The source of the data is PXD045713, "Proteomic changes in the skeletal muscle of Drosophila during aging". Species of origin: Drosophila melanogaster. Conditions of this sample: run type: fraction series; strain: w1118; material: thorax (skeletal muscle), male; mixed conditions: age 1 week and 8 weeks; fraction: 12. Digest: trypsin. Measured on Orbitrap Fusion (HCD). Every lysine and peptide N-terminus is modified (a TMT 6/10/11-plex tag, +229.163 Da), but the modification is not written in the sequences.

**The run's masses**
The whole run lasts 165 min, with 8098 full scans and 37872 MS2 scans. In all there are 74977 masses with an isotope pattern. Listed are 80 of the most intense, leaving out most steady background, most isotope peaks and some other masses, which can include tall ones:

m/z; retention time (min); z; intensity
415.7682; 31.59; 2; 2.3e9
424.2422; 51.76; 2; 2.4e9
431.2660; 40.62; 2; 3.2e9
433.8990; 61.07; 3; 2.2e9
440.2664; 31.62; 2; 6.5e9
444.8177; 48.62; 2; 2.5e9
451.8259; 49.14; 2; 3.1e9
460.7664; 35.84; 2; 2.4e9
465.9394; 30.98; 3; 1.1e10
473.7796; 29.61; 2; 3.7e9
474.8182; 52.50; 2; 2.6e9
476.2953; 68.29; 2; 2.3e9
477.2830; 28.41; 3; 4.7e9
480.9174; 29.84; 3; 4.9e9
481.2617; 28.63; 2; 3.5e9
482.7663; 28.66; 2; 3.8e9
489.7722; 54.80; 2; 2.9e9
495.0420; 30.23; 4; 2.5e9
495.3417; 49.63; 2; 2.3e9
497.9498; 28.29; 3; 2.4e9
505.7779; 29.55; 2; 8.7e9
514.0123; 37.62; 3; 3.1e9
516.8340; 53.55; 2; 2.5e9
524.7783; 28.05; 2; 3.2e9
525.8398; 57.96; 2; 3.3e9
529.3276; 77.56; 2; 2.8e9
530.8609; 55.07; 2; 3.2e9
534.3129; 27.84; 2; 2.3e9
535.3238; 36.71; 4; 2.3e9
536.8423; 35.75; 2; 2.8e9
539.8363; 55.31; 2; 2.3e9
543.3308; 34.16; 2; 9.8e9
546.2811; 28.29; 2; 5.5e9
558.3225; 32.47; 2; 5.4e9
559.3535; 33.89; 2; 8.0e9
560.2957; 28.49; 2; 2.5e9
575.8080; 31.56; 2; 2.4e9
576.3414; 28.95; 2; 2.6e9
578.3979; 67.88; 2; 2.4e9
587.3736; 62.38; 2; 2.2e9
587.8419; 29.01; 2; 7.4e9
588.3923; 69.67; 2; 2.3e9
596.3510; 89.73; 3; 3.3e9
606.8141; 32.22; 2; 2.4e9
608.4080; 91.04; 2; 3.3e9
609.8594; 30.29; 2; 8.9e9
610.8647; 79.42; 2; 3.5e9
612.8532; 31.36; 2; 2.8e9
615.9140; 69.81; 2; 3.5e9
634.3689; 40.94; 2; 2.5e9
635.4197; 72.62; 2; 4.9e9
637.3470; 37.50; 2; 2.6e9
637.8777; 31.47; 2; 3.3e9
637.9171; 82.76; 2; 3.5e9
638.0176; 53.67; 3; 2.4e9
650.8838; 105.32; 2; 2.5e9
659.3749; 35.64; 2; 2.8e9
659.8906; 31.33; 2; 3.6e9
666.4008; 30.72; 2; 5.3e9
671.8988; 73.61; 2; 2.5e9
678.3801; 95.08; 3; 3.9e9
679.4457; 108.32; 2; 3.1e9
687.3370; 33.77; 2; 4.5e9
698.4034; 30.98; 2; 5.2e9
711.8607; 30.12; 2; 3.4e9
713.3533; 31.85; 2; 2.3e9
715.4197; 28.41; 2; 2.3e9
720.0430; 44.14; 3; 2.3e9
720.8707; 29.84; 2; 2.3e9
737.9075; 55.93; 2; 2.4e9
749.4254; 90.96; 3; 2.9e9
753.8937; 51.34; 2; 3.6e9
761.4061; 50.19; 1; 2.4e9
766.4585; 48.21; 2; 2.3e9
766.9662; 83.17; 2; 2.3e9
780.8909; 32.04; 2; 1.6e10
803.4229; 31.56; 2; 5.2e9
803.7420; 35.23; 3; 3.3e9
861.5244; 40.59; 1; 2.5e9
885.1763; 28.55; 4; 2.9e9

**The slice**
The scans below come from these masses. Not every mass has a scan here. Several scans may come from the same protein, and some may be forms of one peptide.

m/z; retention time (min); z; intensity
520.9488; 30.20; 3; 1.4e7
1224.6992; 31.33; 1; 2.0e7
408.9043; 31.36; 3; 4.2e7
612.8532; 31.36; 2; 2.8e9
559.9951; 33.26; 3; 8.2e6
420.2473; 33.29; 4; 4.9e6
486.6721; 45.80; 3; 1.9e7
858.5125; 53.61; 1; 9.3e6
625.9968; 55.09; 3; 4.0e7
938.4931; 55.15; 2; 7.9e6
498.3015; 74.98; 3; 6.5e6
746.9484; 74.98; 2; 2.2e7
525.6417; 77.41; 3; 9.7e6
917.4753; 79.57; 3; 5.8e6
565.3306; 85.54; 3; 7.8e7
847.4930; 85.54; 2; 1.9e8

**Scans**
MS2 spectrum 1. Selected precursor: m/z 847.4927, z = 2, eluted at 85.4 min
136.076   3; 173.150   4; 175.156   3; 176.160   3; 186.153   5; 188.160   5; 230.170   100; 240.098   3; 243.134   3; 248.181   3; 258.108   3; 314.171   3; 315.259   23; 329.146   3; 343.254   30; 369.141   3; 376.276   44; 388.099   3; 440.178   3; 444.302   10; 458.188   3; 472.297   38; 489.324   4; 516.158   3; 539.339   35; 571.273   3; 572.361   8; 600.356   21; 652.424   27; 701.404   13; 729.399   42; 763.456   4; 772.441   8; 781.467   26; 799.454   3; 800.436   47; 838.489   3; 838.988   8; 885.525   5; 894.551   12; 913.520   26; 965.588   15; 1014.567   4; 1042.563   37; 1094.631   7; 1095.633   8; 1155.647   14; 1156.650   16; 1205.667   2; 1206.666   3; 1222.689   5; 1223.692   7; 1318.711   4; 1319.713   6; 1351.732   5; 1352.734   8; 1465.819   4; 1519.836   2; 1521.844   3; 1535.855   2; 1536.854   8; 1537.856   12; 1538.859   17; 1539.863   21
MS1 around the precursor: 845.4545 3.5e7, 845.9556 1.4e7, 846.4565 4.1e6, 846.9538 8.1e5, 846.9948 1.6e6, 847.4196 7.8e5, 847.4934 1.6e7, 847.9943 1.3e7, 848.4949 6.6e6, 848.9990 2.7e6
Peak assignments:
* 376.276 = y1 +K
* 539.339 = y2 +Y
* 652.424 = y3 +L
* 781.467 = y4 +E
* 894.551 = y5 +I
* 965.588 = y6 +A
* 1094.631 = y7 +E
* 1222.689 = y8 +Q
* 1351.732 = y9 +E
* 343.254 = b1 +L
* 472.297 = b2 +E
* 600.356 = b3 +Q
* 729.399 = b4 +E
* 800.436 = b5 +A
* 913.520 = b6 +I
* 1042.563 = b7 +E
* 1155.647 = b8 +L
* 1318.711 = b9 +Y
* 763.456 = y4-18
* 1205.667 = y8-17
* 315.259 = a1
* 444.302 = a2
* 572.361 = a3
* 701.404 = a4
* 772.441 = a5
* 885.525 = a6
* 1014.567 = a7
* 838.489 = prec-18^2
* 838.988 = prec-17^2
* 240.098 = int(EQ-18)
* 243.134 = int(IE)
* 258.108 = int(EQ)
* 314.171 = int(EAI)
* 329.146 = int(QEA)
* 458.188 = int(EQEA)
* 136.076 = imm(Y)
* 230.170 = intact tag
* 1095.633 = y7 isotope
* 1156.650 = b8 isotope
* 1206.666 = y8-17 isotope
* 1319.713 = b9 isotope
* 1352.734 = y9 isotope
Assignment: LEQEAIELYK
Conf.: very high
Source protein: Protein Obscurin (Obsc, A8DYP0)

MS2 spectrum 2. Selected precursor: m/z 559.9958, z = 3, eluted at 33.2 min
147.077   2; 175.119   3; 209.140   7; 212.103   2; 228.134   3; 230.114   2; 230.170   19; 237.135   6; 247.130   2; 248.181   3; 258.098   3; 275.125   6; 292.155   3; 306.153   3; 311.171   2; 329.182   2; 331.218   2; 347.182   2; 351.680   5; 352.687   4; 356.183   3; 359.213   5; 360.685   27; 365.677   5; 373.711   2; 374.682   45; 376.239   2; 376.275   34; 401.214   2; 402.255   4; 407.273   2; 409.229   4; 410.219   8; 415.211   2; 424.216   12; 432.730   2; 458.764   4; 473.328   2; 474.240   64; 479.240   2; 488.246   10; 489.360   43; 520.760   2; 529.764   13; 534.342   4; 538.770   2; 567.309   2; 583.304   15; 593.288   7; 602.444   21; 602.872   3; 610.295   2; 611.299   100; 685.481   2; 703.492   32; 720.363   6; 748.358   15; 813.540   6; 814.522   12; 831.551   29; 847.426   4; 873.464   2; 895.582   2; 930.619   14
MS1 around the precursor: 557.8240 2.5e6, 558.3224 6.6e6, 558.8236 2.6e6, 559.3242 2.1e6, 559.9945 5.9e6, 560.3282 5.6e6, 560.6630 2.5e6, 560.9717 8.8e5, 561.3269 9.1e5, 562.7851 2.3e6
Peak assignments:
* 376.275 = y1 +K
* 489.360 = y2 +L
* 602.444 = y3 +I
* 703.492 = y4 +T
* 831.551 = y5 +Q
* 930.619 = y6 +V
* 534.342 = y7^2 +H
* 602.872 = y8^2 +H
* 359.213 = b1 +E
* 474.240 = b2 +D
* 611.299 = b3 +H
* 306.153 = b3^2
* 748.358 = b4 +H
* 374.682 = b4^2
* 847.426 = b5 +V
* 424.216 = b5^2
* 488.246 = b6^2 +Q
* 538.770 = b7^2 +T
* 685.481 = y4-18
* 813.540 = y5-18
* 814.522 = y5-17
* 407.273 = y5-18^2
* 593.288 = b3-18
* 365.677 = b4-18^2
* 415.211 = b5-18^2
* 479.240 = b6-18^2
* 529.764 = b7-18^2
* 331.218 = a1
* 583.304 = a3
* 720.363 = a4
* 209.140 = int(HV-28)
* 212.103 = int(QT-18)
* 228.134 = int(VQ)
* 230.114 = int(QT)
* 237.135 = int(HV)
* 247.130 = int(HH-28)
* 275.125 = int(HH)
* 311.171 = int(VQT-18)
* 329.182 = int(VQT)
* 230.170 = intact tag
Assignment: EDHHVQTILK
Conf.: very high
Source protein: alkaline phosphatase (CG16771, A8E6R0)

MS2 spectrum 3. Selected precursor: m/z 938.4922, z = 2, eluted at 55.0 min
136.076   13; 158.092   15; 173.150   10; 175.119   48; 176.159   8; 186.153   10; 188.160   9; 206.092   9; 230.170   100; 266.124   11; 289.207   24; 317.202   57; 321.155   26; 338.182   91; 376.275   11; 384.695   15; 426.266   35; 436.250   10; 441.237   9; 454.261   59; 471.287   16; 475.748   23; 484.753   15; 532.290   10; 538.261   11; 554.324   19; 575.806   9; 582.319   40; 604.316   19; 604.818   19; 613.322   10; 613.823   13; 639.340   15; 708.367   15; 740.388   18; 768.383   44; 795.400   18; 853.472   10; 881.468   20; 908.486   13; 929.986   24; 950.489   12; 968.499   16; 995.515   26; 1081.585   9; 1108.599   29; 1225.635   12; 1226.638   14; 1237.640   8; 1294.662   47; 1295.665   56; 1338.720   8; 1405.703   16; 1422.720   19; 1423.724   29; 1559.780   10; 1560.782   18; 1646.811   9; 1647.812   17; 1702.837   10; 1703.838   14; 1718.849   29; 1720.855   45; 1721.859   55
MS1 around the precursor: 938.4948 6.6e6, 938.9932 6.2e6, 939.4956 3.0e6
Peak assignments:
* 175.119 = y1 +R
* 338.182 = y2 +Y
* 538.261 = y4 +AE
* 708.367 = y6 +GI
* 795.400 = y7 +S
* 908.486 = y8 +L
* 995.515 = y9 +S
* 1108.599 = y10 +L
* 1237.640 = y11 +E
* 1294.662 = y12 +G
* 1422.720 = y13 +Q
* 1559.780 = y14 +H
* 317.202 = b1 +S
* 454.261 = b2 +H
* 582.319 = b3 +Q
* 639.340 = b4 +G
* 768.383 = b5 +E
* 881.468 = b6 +L
* 968.499 = b7 +S
* 484.753 = b7^2
* 1081.585 = b8 +L
* 1225.635 = b10 +SG
* 613.322 = b10^2
* 1338.720 = b11 +I
* 158.092 = y1-17
* 321.155 = y2-17
* 1405.703 = y13-17
* 436.250 = b2-18
* 950.489 = b7-18
* 475.748 = b7-18^2
* 532.290 = b8-18^2
* 575.806 = b9-18^2
* 604.316 = b10-18^2
* 289.207 = a1
* 426.266 = a2
* 554.324 = a3
* 740.388 = a5
* 853.472 = a6
* 929.986 = prec-17^2
* 266.124 = int(HQ)
* 136.076 = imm(Y)
* 230.170 = intact tag
* 604.818 = b10-18^2 isotope
* 613.823 = b10^2 isotope
* 1226.638 = b10 isotope
* 1295.665 = y12 isotope
* 1423.724 = y13 isotope
* 1560.782 = y14 isotope
Assignment: SHQGELSLSGIAEYR
Conf.: very high
Source protein: Protein Obscurin (Obsc, A8DYP0)

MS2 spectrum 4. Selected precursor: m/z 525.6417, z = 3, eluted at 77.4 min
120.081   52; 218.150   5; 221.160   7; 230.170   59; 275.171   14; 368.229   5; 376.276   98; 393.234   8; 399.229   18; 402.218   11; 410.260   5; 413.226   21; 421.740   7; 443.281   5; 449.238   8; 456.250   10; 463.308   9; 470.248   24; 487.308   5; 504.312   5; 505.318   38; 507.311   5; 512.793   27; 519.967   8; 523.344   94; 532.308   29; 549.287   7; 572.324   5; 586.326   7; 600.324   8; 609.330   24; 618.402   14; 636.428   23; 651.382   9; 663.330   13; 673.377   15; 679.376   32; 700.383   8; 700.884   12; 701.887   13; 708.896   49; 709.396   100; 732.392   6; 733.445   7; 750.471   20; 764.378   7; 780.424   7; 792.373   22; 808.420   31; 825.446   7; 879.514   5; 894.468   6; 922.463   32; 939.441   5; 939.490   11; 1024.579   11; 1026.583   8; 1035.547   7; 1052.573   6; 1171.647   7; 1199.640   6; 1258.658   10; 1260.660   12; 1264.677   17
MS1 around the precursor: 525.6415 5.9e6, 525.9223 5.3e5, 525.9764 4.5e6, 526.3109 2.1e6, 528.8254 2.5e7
Peak assignments:
* 376.276 = y1 +K
* 523.344 = y2 +F
* 636.428 = y3 +L
* 750.471 = y4 +N
* 879.514 = y5 +E
* 1026.583 = y6 +F
* 393.234 = b1 +Y
* 275.171 = b2^2 +R
* 825.446 = b4 +FE
* 413.226 = b4^2
* 939.490 = b5 +N
* 470.248 = b5^2
* 1052.573 = b6 +L
* 1199.640 = b7 +F
* 600.324 = b7^2
* 733.445 = y4-17
* 532.308 = b2-17
* 679.376 = b3-17
* 808.420 = b4-17
* 922.463 = b5-17
* 1035.547 = b6-17
* 1024.579 = a6
* 1171.647 = a7
* 519.967 = prec-17^3
* 120.081 = imm(F)
* 230.170 = intact tag
Assignment: YRFENLFK
Conf.: very high
Source protein: Protein Obscurin (Obsc, A8DYP0)

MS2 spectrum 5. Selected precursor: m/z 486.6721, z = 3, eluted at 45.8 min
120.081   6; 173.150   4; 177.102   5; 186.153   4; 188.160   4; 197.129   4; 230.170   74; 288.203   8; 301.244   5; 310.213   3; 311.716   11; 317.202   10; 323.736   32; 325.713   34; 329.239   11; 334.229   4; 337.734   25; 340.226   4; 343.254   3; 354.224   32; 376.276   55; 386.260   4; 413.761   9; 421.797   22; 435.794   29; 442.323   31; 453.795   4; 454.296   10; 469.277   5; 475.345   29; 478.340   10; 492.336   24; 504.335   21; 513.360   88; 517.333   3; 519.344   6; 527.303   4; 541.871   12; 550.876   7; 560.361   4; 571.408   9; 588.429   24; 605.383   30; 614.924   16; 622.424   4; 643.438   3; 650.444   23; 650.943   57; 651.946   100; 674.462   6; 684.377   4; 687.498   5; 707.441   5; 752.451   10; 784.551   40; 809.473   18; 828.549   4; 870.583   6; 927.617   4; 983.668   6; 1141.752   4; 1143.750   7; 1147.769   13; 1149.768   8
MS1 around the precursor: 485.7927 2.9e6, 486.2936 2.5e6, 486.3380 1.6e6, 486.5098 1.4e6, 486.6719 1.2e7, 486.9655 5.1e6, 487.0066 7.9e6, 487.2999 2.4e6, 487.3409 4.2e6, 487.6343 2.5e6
Peak assignments:
* 376.276 = y1 +K
* 475.345 = y2 +V
* 588.429 = y3 +I
* 687.498 = y4 +V
* 784.551 = y5 +P
* 571.408 = y6^2 +K
* 317.202 = b1 +S
* 674.462 = b2 +K
* 337.734 = b2^2
* 386.260 = b3^2 +P
* 870.583 = b4 +V
* 435.794 = b4^2
* 983.668 = b5 +I
* 492.336 = b5^2
* 541.871 = b6^2 +V
* 310.213 = int(PVI)
* 230.170 = intact tag
Assignment: SKPVIVK
Conf.: very high
Source protein: Protein Obscurin (Obsc, A8DYP0)
Looks chimeric with: VLAHGFTQK, charge 3, m/z 486.97; its peaks: b2 442.323, y2 504.335, b3 513.360, y3 605.383, b5 707.441, y4 752.451, y5 809.473

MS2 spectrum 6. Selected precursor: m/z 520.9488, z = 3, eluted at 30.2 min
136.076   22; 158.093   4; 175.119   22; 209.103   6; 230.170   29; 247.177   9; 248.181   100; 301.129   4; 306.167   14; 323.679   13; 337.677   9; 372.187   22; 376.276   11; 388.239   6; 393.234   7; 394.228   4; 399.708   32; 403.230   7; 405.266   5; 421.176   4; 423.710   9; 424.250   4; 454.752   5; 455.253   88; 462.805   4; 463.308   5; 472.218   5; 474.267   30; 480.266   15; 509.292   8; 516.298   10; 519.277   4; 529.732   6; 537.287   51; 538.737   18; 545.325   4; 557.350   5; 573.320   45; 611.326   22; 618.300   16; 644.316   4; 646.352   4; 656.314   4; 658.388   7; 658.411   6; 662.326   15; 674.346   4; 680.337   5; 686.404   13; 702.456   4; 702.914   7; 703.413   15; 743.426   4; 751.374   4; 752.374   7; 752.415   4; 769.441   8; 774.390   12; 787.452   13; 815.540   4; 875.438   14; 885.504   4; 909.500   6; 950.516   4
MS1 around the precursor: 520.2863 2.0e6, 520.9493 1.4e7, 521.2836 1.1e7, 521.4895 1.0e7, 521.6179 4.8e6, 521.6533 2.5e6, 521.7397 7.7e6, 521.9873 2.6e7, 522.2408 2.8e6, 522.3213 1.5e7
Peak assignments:
* 175.119 = y1 +R
* 403.230 = y3 +VE
* 474.267 = y4 +A
* 611.326 = y5 +H
* 306.167 = y5^2
* 774.390 = y6 +Y
* 875.438 = y7 +T
* 388.239 = b2 +GT
* 516.298 = b3 +Q
* 573.320 = b4 +G
* 686.404 = b5 +I
* 787.452 = b6 +T
* 950.516 = b7 +Y
* 158.093 = y1-17
* 769.441 = b6-18
* 545.325 = a4
* 658.411 = a5
* 136.076 = imm(Y)
* 230.170 = intact tag
Assignment: GTQGITYHAVER
Conf.: very high
Source protein: Protein Obscurin (Obsc, A8DYP0)

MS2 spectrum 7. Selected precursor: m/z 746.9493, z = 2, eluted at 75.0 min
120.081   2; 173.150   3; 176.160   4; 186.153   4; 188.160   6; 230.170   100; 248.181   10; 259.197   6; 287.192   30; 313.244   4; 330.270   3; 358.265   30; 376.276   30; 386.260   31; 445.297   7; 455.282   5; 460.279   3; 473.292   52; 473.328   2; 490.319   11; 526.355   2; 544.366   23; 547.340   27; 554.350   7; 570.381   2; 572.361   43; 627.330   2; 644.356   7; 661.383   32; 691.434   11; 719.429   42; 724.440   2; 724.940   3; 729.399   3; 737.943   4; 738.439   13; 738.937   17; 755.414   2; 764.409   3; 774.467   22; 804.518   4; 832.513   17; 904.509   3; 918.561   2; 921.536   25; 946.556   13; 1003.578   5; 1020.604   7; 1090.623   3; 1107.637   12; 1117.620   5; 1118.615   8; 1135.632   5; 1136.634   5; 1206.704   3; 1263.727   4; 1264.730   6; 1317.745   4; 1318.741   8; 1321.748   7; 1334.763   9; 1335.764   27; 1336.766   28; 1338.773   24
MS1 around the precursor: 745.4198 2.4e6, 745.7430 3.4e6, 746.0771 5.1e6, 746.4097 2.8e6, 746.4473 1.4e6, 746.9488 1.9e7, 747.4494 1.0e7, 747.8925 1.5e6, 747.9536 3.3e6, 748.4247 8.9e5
Peak assignments:
* 376.276 = y1 +K
* 490.319 = y2 +N
* 547.340 = y3 +G
* 661.383 = y4 +N
* 774.467 = y5 +L
* 921.536 = y6 +F
* 1020.604 = y7 +V
* 1107.637 = y8 +S
* 1206.704 = y9 +V
* 287.192 = b1 +G
* 386.260 = b2 +V
* 473.292 = b3 +S
* 572.361 = b4 +V
* 719.429 = b5 +F
* 832.513 = b6 +L
* 946.556 = b7 +N
* 1003.578 = b8 +G
* 1117.620 = b9 +N
* 644.356 = y4-17
* 904.509 = y6-17
* 455.282 = b3-18
* 554.350 = b4-18
* 259.197 = a1
* 358.265 = a2
* 445.297 = a3
* 544.366 = a4
* 691.434 = a5
* 804.518 = a6
* 918.561 = a7
* 737.943 = prec-18^2
* 738.439 = prec-17^2
* 120.081 = imm(F)
* 230.170 = intact tag
* 738.937 = prec-17^2 isotope
Assignment: GVSVFLNGNK
Conf.: very high
Source protein: DNA topoisomerase 2 (Top2, P15348)

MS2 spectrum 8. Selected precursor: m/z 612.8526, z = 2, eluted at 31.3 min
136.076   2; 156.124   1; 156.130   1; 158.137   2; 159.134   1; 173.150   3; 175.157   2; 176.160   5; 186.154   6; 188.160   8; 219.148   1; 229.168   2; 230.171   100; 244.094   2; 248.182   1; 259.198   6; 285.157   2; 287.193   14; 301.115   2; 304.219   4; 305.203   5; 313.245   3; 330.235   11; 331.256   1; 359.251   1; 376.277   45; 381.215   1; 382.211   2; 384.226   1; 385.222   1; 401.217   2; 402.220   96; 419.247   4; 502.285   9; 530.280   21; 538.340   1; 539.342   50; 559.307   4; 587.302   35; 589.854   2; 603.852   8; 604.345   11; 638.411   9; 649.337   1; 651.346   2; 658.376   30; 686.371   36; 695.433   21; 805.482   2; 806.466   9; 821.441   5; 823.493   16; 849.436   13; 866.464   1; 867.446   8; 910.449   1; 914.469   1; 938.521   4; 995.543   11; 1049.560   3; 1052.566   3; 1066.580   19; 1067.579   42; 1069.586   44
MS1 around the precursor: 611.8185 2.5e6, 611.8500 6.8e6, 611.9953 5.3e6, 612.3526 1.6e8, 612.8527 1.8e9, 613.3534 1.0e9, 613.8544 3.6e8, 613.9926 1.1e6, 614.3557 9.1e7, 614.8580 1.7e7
Peak assignments:
* 376.277 = y1 +K
* 539.342 = y2 +Y
* 638.411 = y3 +V
* 695.433 = y4 +G
* 823.493 = y5 +Q
* 938.521 = y6 +D
* 287.193 = b1 +G
* 402.220 = b2 +D
* 530.280 = b3 +Q
* 587.302 = b4 +G
* 686.371 = b5 +V
* 849.436 = b6 +Y
* 359.251 = y1-17
* 806.466 = y5-17
* 259.198 = a1
* 502.285 = a3
* 559.307 = a4
* 658.376 = a5
* 821.441 = a6
* 603.852 = prec-18^2
* 604.345 = prec-17^2
* 244.094 = int(DQ)
* 285.157 = int(QGV)
* 301.115 = int(DQG)
* 136.076 = imm(Y)
* 230.171 = intact tag
Assignment: GDQGVYK
Conf.: very high
Source protein: Protein Obscurin (Obsc, A8DYP0)

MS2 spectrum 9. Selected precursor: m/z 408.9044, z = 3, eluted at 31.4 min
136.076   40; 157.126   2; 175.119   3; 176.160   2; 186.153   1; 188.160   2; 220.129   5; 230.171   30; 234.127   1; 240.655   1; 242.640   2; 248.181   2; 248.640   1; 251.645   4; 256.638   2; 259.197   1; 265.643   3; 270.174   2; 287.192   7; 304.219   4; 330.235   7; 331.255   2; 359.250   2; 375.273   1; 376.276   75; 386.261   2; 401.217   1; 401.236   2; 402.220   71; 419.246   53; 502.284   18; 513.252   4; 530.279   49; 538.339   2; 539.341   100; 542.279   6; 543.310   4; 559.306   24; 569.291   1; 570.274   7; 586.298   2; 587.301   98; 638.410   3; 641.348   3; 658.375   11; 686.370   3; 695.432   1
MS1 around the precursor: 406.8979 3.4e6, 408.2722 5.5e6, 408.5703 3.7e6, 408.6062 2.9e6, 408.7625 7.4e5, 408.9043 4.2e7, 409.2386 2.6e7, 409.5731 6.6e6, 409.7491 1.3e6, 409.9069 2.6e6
The same neutral mass as scan 8, in a different charge state and at about the same time. The peaks in common include that scan's b2, b3, b4, b5, y1, y2, y3 and y4.
Peak assignments:
* 376.276 = y1 +K
* 539.341 = y2 +Y
* 270.174 = y2^2
* 638.410 = y3 +V
* 695.432 = y4 +G
* 287.192 = b1 +G
* 402.220 = b2 +D
* 530.279 = b3 +Q
* 587.301 = b4 +G
* 686.370 = b5 +V
* 359.250 = y1-17
* 513.252 = b3-17
* 569.291 = b4-18
* 570.274 = b4-17
* 259.197 = a1
* 502.284 = a3
* 559.306 = a4
* 658.375 = a5
* 136.076 = imm(Y)
* 230.171 = intact tag
Assignment: GDQGVYK
Conf.: very high
Source protein: Protein Obscurin (Obsc, A8DYP0)

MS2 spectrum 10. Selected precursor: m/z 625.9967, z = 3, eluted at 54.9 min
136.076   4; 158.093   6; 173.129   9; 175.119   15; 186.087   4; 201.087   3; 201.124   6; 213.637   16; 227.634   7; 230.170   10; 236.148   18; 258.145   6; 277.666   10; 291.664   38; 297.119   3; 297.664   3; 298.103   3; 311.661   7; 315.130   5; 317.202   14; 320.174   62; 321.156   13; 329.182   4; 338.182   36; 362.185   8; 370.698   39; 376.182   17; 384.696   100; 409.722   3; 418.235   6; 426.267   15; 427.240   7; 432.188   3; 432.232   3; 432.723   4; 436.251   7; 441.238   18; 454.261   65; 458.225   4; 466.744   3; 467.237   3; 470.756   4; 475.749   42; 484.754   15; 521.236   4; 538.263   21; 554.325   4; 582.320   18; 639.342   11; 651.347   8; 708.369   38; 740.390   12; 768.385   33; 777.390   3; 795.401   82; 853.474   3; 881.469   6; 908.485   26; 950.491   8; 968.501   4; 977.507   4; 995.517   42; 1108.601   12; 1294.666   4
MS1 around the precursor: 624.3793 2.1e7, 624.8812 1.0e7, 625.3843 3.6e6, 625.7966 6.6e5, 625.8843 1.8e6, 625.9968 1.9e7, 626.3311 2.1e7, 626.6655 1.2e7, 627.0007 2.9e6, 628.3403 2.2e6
Same neutral mass as scan 3, in a different charge state and at about the same time. The peaks in common include that scan's y2, y4, y6, y7, y8, y9, y10 and y12.
Peak assignments:
* 175.119 = y1 +R
* 338.182 = y2 +Y
* 538.263 = y4 +AE
* 651.347 = y5 +I
* 708.369 = y6 +G
* 795.401 = y7 +S
* 908.485 = y8 +L
* 995.517 = y9 +S
* 1108.601 = y10 +L
* 1294.666 = y12 +GE
* 317.202 = b1 +S
* 454.261 = b2 +H
* 227.634 = b2^2
* 582.320 = b3 +Q
* 291.664 = b3^2
* 639.342 = b4 +G
* 320.174 = b4^2
* 768.385 = b5 +E
* 384.696 = b5^2
* 881.469 = b6 +L
* 441.238 = b6^2
* 968.501 = b7 +S
* 484.754 = b7^2
* 158.093 = y1-17
* 321.156 = y2-17
* 521.236 = y4-17
* 777.390 = y7-18
* 977.507 = y9-18
* 436.251 = b2-18
* 311.661 = b4-17^2
* 376.182 = b5-17^2
* 432.232 = b6-18^2
* 432.723 = b6-17^2
* 950.491 = b7-18
* 475.749 = b7-18^2
* 426.267 = a2
* 554.325 = a3
* 740.390 = a5
* 853.474 = a6
* 173.129 = int(LS-28)
* 186.087 = int(QG)
* 201.087 = int(AE)
* 201.124 = int(LS)
* 258.145 = int(LSG)
* 297.119 = int(QGE-18)
* 315.130 = int(QGE)
* 329.182 = int(SGIA)
* 136.076 = imm(Y)
* 230.170 = intact tag
Assignment: SHQGELSLSGIAEYR
Conf.: very high
Source protein: Protein Obscurin (Obsc, A8DYP0)

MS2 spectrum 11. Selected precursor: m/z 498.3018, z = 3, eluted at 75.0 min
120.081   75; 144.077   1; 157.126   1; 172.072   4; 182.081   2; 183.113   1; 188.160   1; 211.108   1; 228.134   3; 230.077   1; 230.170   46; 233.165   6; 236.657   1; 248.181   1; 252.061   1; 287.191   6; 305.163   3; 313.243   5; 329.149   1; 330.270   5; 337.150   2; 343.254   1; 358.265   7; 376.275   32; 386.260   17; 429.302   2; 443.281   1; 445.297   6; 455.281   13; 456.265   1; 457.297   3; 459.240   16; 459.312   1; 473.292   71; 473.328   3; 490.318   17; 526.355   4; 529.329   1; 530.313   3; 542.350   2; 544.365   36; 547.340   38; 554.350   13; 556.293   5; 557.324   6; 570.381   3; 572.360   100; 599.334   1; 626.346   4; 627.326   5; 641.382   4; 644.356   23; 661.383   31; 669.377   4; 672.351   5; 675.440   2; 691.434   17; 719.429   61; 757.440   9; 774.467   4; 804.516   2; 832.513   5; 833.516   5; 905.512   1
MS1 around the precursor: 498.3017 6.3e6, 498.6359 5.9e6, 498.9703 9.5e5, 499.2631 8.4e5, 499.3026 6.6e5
Same neutral mass as scan 7, in a different charge state and at about the same time. The peaks in common include that scan's b4, b5, b6, y1, y2, y3, y4 and y5.
Peak assignments:
* 376.275 = y1 +K
* 490.318 = y2 +N
* 547.340 = y3 +G
* 661.383 = y4 +N
* 774.467 = y5 +L
* 287.191 = b1 +G
* 386.260 = b2 +V
* 473.292 = b3 +S
* 572.360 = b4 +V
* 719.429 = b5 +F
* 832.513 = b6 +L
* 529.329 = y3-18
* 530.313 = y3-17
* 644.356 = y4-17
* 757.440 = y5-17
* 455.281 = b3-18
* 554.350 = b4-18
* 358.265 = a2
* 445.297 = a3
* 544.365 = a4
* 691.434 = a5
* 804.516 = a6
* 144.077 = int(NG-28)
* 172.072 = int(NG)
* 228.134 = int(LN)
* 120.081 = imm(F)
* 230.170 = intact tag
* 833.516 = b6 isotope
Assignment: GVSVFLNGNK
Conf.: very high
Source protein: DNA topoisomerase 2 (Top2, P15348)

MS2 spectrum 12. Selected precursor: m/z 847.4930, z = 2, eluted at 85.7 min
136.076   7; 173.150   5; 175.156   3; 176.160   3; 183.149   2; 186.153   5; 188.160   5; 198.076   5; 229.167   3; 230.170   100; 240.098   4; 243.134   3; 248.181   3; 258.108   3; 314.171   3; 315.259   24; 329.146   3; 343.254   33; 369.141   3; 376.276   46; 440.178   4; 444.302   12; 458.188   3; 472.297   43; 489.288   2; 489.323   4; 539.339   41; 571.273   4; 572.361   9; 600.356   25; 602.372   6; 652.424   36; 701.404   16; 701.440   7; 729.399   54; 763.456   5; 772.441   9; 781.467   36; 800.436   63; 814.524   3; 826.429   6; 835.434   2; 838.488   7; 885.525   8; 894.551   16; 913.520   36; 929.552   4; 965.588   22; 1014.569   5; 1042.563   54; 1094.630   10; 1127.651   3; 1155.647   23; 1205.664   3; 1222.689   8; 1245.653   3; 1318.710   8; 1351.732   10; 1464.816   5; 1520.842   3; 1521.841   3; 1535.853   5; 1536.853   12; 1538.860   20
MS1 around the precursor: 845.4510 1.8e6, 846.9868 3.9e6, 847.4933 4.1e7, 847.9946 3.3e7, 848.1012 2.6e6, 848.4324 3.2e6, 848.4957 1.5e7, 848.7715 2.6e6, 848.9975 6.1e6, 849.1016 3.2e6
Same precursor as scan 1 and at about the same time. Shared peaks include that scan's y2, y3, y4, y5, y6, y7, y8 and y9.
Peak assignments:
* 376.276 = y1 +K
* 539.339 = y2 +Y
* 652.424 = y3 +L
* 781.467 = y4 +E
* 894.551 = y5 +I
* 965.588 = y6 +A
* 1094.630 = y7 +E
* 1222.689 = y8 +Q
* 1351.732 = y9 +E
* 343.254 = b1 +L
* 472.297 = b2 +E
* 600.356 = b3 +Q
* 729.399 = b4 +E
* 800.436 = b5 +A
* 913.520 = b6 +I
* 1042.563 = b7 +E
* 1155.647 = b8 +L
* 1318.710 = b9 +Y
* 763.456 = y4-18
* 1205.664 = y8-17
* 315.259 = a1
* 444.302 = a2
* 572.361 = a3
* 701.404 = a4
* 772.441 = a5
* 885.525 = a6
* 1014.569 = a7
* 1127.651 = a8
* 838.488 = prec-18^2
* 240.098 = int(EQ-18)
* 243.134 = int(IE)
* 258.108 = int(EQ)
* 314.171 = int(EAI)
* 329.146 = int(QEA)
* 458.188 = int(EQEA)
* 136.076 = imm(Y)
* 230.170 = intact tag
Assignment: LEQEAIELYK
Conf.: very high
Source protein: Protein Obscurin (Obsc, A8DYP0)

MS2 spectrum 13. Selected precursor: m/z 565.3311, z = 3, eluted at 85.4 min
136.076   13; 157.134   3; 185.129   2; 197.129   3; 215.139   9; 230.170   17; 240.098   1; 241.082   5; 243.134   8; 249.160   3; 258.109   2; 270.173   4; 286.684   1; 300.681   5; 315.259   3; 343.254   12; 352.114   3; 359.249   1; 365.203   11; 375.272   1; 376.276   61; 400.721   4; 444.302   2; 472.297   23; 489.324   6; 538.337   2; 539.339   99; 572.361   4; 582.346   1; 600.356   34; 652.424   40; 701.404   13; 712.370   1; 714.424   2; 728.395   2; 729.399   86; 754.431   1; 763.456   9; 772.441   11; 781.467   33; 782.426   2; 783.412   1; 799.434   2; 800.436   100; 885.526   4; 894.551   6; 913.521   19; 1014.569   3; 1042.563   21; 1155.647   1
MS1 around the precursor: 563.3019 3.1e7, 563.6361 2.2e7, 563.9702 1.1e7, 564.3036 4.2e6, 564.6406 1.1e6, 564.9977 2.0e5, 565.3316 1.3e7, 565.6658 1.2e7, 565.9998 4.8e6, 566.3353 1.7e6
Same neutral mass as scan 12, in a different charge state and at about the same time. The peaks in common include scan 12's b6, b7, b8, y1, y2, y3, y4 and y5.
Peak assignments:
* 376.276 = y1 +K
* 539.339 = y2 +Y
* 270.173 = y2^2
* 652.424 = y3 +L
* 781.467 = y4 +E
* 894.551 = y5 +I
* 343.254 = b1 +L
* 472.297 = b2 +E
* 600.356 = b3 +Q
* 729.399 = b4 +E
* 800.436 = b5 +A
* 913.521 = b6 +I
* 1042.563 = b7 +E
* 1155.647 = b8 +L
* 359.249 = y1-17
* 763.456 = y4-18
* 582.346 = b3-18
* 712.370 = b4-17
* 782.426 = b5-18
* 783.412 = b5-17
* 315.259 = a1
* 444.302 = a2
* 572.361 = a3
* 701.404 = a4
* 772.441 = a5
* 885.526 = a6
* 1014.569 = a7
* 157.134 = int(AI-28)
* 185.129 = int(AI)
* 215.139 = int(IE-28)
* 240.098 = int(EQ-18)
* 243.134 = int(IE)
* 258.109 = int(EQ)
* 136.076 = imm(Y)
* 230.170 = intact tag
Assignment: LEQEAIELYK
Conf.: very high
Source protein: Protein Obscurin (Obsc, A8DYP0)

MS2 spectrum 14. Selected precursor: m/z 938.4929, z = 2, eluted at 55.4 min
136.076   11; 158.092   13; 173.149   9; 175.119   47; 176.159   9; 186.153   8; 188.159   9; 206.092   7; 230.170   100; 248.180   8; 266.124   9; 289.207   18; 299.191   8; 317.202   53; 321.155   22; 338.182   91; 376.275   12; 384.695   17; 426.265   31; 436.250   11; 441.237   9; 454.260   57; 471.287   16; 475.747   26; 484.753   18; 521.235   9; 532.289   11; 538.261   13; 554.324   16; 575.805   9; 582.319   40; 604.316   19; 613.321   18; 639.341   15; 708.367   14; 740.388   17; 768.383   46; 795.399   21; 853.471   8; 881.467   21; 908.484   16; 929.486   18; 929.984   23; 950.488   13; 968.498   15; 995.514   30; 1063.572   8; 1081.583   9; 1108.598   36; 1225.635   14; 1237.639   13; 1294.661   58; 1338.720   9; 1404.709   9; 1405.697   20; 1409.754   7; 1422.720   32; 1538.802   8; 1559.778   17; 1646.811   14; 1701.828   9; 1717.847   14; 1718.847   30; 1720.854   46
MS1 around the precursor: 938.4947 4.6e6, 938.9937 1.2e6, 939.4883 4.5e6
Same precursor as scan 3 and at about the same time. Shared peaks include that scan's y7, y8, y9, y10, y11, y12, y13 and y14.
Peak assignments:
* 175.119 = y1 +R
* 338.182 = y2 +Y
* 538.261 = y4 +AE
* 708.367 = y6 +GI
* 795.399 = y7 +S
* 908.484 = y8 +L
* 995.514 = y9 +S
* 1108.598 = y10 +L
* 1237.639 = y11 +E
* 1294.661 = y12 +G
* 1422.720 = y13 +Q
* 1559.778 = y14 +H
* 317.202 = b1 +S
* 454.260 = b2 +H
* 582.319 = b3 +Q
* 639.341 = b4 +G
* 768.383 = b5 +E
* 881.467 = b6 +L
* 968.498 = b7 +S
* 484.753 = b7^2
* 1081.583 = b8 +L
* 1225.635 = b10 +SG
* 613.321 = b10^2
* 1338.720 = b11 +I
* 1409.754 = b12 +A
* 1538.802 = b13 +E
* 158.092 = y1-17
* 321.155 = y2-17
* 521.235 = y4-17
* 1404.709 = y13-18
* 1405.697 = y13-17
* 436.250 = b2-18
* 950.488 = b7-18
* 475.747 = b7-18^2
* 1063.572 = b8-18
* 532.289 = b8-18^2
* 575.805 = b9-18^2
* 604.316 = b10-18^2
* 289.207 = a1
* 426.265 = a2
* 554.324 = a3
* 740.388 = a5
* 853.471 = a6
* 929.486 = prec-18^2
* 929.984 = prec-17^2
* 266.124 = int(HQ)
* 136.076 = imm(Y)
* 230.170 = intact tag
Assignment: SHQGELSLSGIAEYR
Conf.: very high
Source protein: Protein Obscurin (Obsc, A8DYP0)

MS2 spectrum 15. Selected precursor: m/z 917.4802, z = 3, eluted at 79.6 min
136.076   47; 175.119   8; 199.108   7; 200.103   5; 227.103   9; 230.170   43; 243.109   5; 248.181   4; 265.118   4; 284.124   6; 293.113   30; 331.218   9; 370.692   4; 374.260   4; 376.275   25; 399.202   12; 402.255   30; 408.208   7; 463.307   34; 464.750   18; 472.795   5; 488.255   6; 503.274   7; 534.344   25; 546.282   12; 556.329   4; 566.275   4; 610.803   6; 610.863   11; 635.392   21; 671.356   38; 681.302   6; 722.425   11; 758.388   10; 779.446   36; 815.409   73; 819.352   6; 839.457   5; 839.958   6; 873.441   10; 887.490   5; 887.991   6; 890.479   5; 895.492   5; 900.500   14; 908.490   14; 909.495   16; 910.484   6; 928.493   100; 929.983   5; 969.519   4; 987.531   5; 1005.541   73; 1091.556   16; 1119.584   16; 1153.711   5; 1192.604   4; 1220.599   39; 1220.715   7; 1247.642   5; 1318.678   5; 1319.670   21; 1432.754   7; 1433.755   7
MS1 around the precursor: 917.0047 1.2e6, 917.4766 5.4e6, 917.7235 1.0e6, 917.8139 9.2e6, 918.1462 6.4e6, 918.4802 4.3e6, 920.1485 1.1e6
Peak assignments:
* 376.275 = y1 +K
* 463.307 = y2 +S
* 534.344 = y3 +A
* 635.392 = y4 +T
* 722.425 = y5 +S
* 779.446 = y6 +G
* 908.490 = y7 +E
* 1005.541 = y8 +P
* 503.274 = y8^2
* 1119.584 = y9 +N
* 1247.642 = y10 +Q
* 1318.678 = y11 +A
* 331.218 = b1 +T
* 402.255 = b2 +A
* 556.329 = b4 +PG
* 671.356 = b5 +D
* 758.388 = b6 +S
* 815.409 = b7 +G
* 928.493 = b8 +L
* 1091.556 = b9 +Y
* 1220.599 = b10 +E
* 1319.670 = b11 +V
* 1432.754 = b12 +I
* 890.479 = y7-18
* 987.531 = y8-18
* 910.484 = b8-18
* 374.260 = a2
* 900.500 = a8
* 1192.604 = a10
* 199.108 = int(PE-28)
* 200.103 = int(AQ)
* 227.103 = int(PE)
* 243.109 = int(QN)
* 265.118 = int(YE-28)
* 284.124 = int(PEG)
* 293.113 = int(YE)
* 136.076 = imm(Y)
* 230.170 = intact tag
* 909.495 = y7 isotope
* 1433.755 = b12 isotope
Assignment: TAPGDSGLYEVIAQNPEGSTASK
Conf.: very high
Source protein: Protein Obscurin (Obsc, A8DYP0)

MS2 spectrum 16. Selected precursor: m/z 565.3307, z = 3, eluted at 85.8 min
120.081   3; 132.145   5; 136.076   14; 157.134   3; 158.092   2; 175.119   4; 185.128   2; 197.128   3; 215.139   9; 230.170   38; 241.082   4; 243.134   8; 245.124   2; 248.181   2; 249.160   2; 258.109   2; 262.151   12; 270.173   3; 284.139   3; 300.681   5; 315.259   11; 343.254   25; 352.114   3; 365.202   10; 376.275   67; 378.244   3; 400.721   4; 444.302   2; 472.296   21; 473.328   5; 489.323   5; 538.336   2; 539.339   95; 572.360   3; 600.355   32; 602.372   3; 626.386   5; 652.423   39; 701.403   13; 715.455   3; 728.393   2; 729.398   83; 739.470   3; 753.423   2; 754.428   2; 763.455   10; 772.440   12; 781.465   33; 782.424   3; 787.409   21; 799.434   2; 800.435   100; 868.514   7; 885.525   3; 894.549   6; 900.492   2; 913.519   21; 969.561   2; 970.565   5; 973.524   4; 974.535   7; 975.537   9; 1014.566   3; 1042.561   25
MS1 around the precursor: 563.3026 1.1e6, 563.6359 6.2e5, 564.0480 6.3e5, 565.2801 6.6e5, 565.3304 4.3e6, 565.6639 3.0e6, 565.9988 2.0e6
The same neutral mass as scan 1, in a different charge state and at about the same time. Shared peaks include that scan's b5, b6, b7, y1, y2, y3, y4 and y5.
Peak assignments:
* 376.275 = y1 +K
* 539.339 = y2 +Y
* 270.173 = y2^2
* 652.423 = y3 +L
* 781.465 = y4 +E
* 894.549 = y5 +I
* 343.254 = b1 +L
* 472.296 = b2 +E
* 600.355 = b3 +Q
* 729.398 = b4 +E
* 800.435 = b5 +A
* 913.519 = b6 +I
* 1042.561 = b7 +E
* 763.455 = y4-18
* 782.424 = b5-18
* 315.259 = a1
* 444.302 = a2
* 572.360 = a3
* 701.403 = a4
* 772.440 = a5
* 885.525 = a6
* 1014.566 = a7
* 157.134 = int(AI-28)
* 185.128 = int(AI)
* 215.139 = int(IE-28)
* 243.134 = int(IE)
* 258.109 = int(EQ)
* 136.076 = imm(Y)
* 230.170 = intact tag
Assignment: LEQEAIELYK
Conf.: very high
Source protein: Protein Obscurin (Obsc, A8DYP0)

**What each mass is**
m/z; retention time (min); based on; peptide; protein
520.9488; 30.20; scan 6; GTQGITYHAVER; Obsc
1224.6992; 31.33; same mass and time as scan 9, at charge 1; GDQGVYK; Obsc
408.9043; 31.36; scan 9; GDQGVYK; Obsc
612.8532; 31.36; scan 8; GDQGVYK; Obsc
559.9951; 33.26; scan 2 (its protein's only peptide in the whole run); EDHHVQTILK; alkaline phosphatase (A8E6R0) (rests on one peptide)
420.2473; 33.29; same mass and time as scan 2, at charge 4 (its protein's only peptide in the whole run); EDHHVQTILK; alkaline phosphatase (A8E6R0) (rests on one peptide)
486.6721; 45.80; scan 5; SKPVIVK; Obsc
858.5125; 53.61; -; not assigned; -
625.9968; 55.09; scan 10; SHQGELSLSGIAEYR; Obsc
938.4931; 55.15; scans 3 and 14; SHQGELSLSGIAEYR; Obsc
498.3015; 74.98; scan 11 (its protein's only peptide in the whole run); GVSVFLNGNK; Top2 (rests on one peptide)
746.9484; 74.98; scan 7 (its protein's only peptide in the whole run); GVSVFLNGNK; Top2 (rests on one peptide)
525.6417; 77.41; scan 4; YRFENLFK; Obsc
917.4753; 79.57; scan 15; TAPGDSGLYEVIAQNPEGSTASK; Obsc
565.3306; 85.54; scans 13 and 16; LEQEAIELYK; Obsc
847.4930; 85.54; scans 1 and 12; LEQEAIELYK; Obsc

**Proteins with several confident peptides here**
- Scans 1, 3, 4, 5, 6, 8, 9, 10, 12, 13, 14, 15 and 16: 7 peptides of Protein Obscurin (Obsc, A8DYP0). These scans cover residues 456-465, 1502-1508, 1898-1912, 2479-2501, 2680-2686, 3195-3206 and 4111-4118 of its 4218 residues.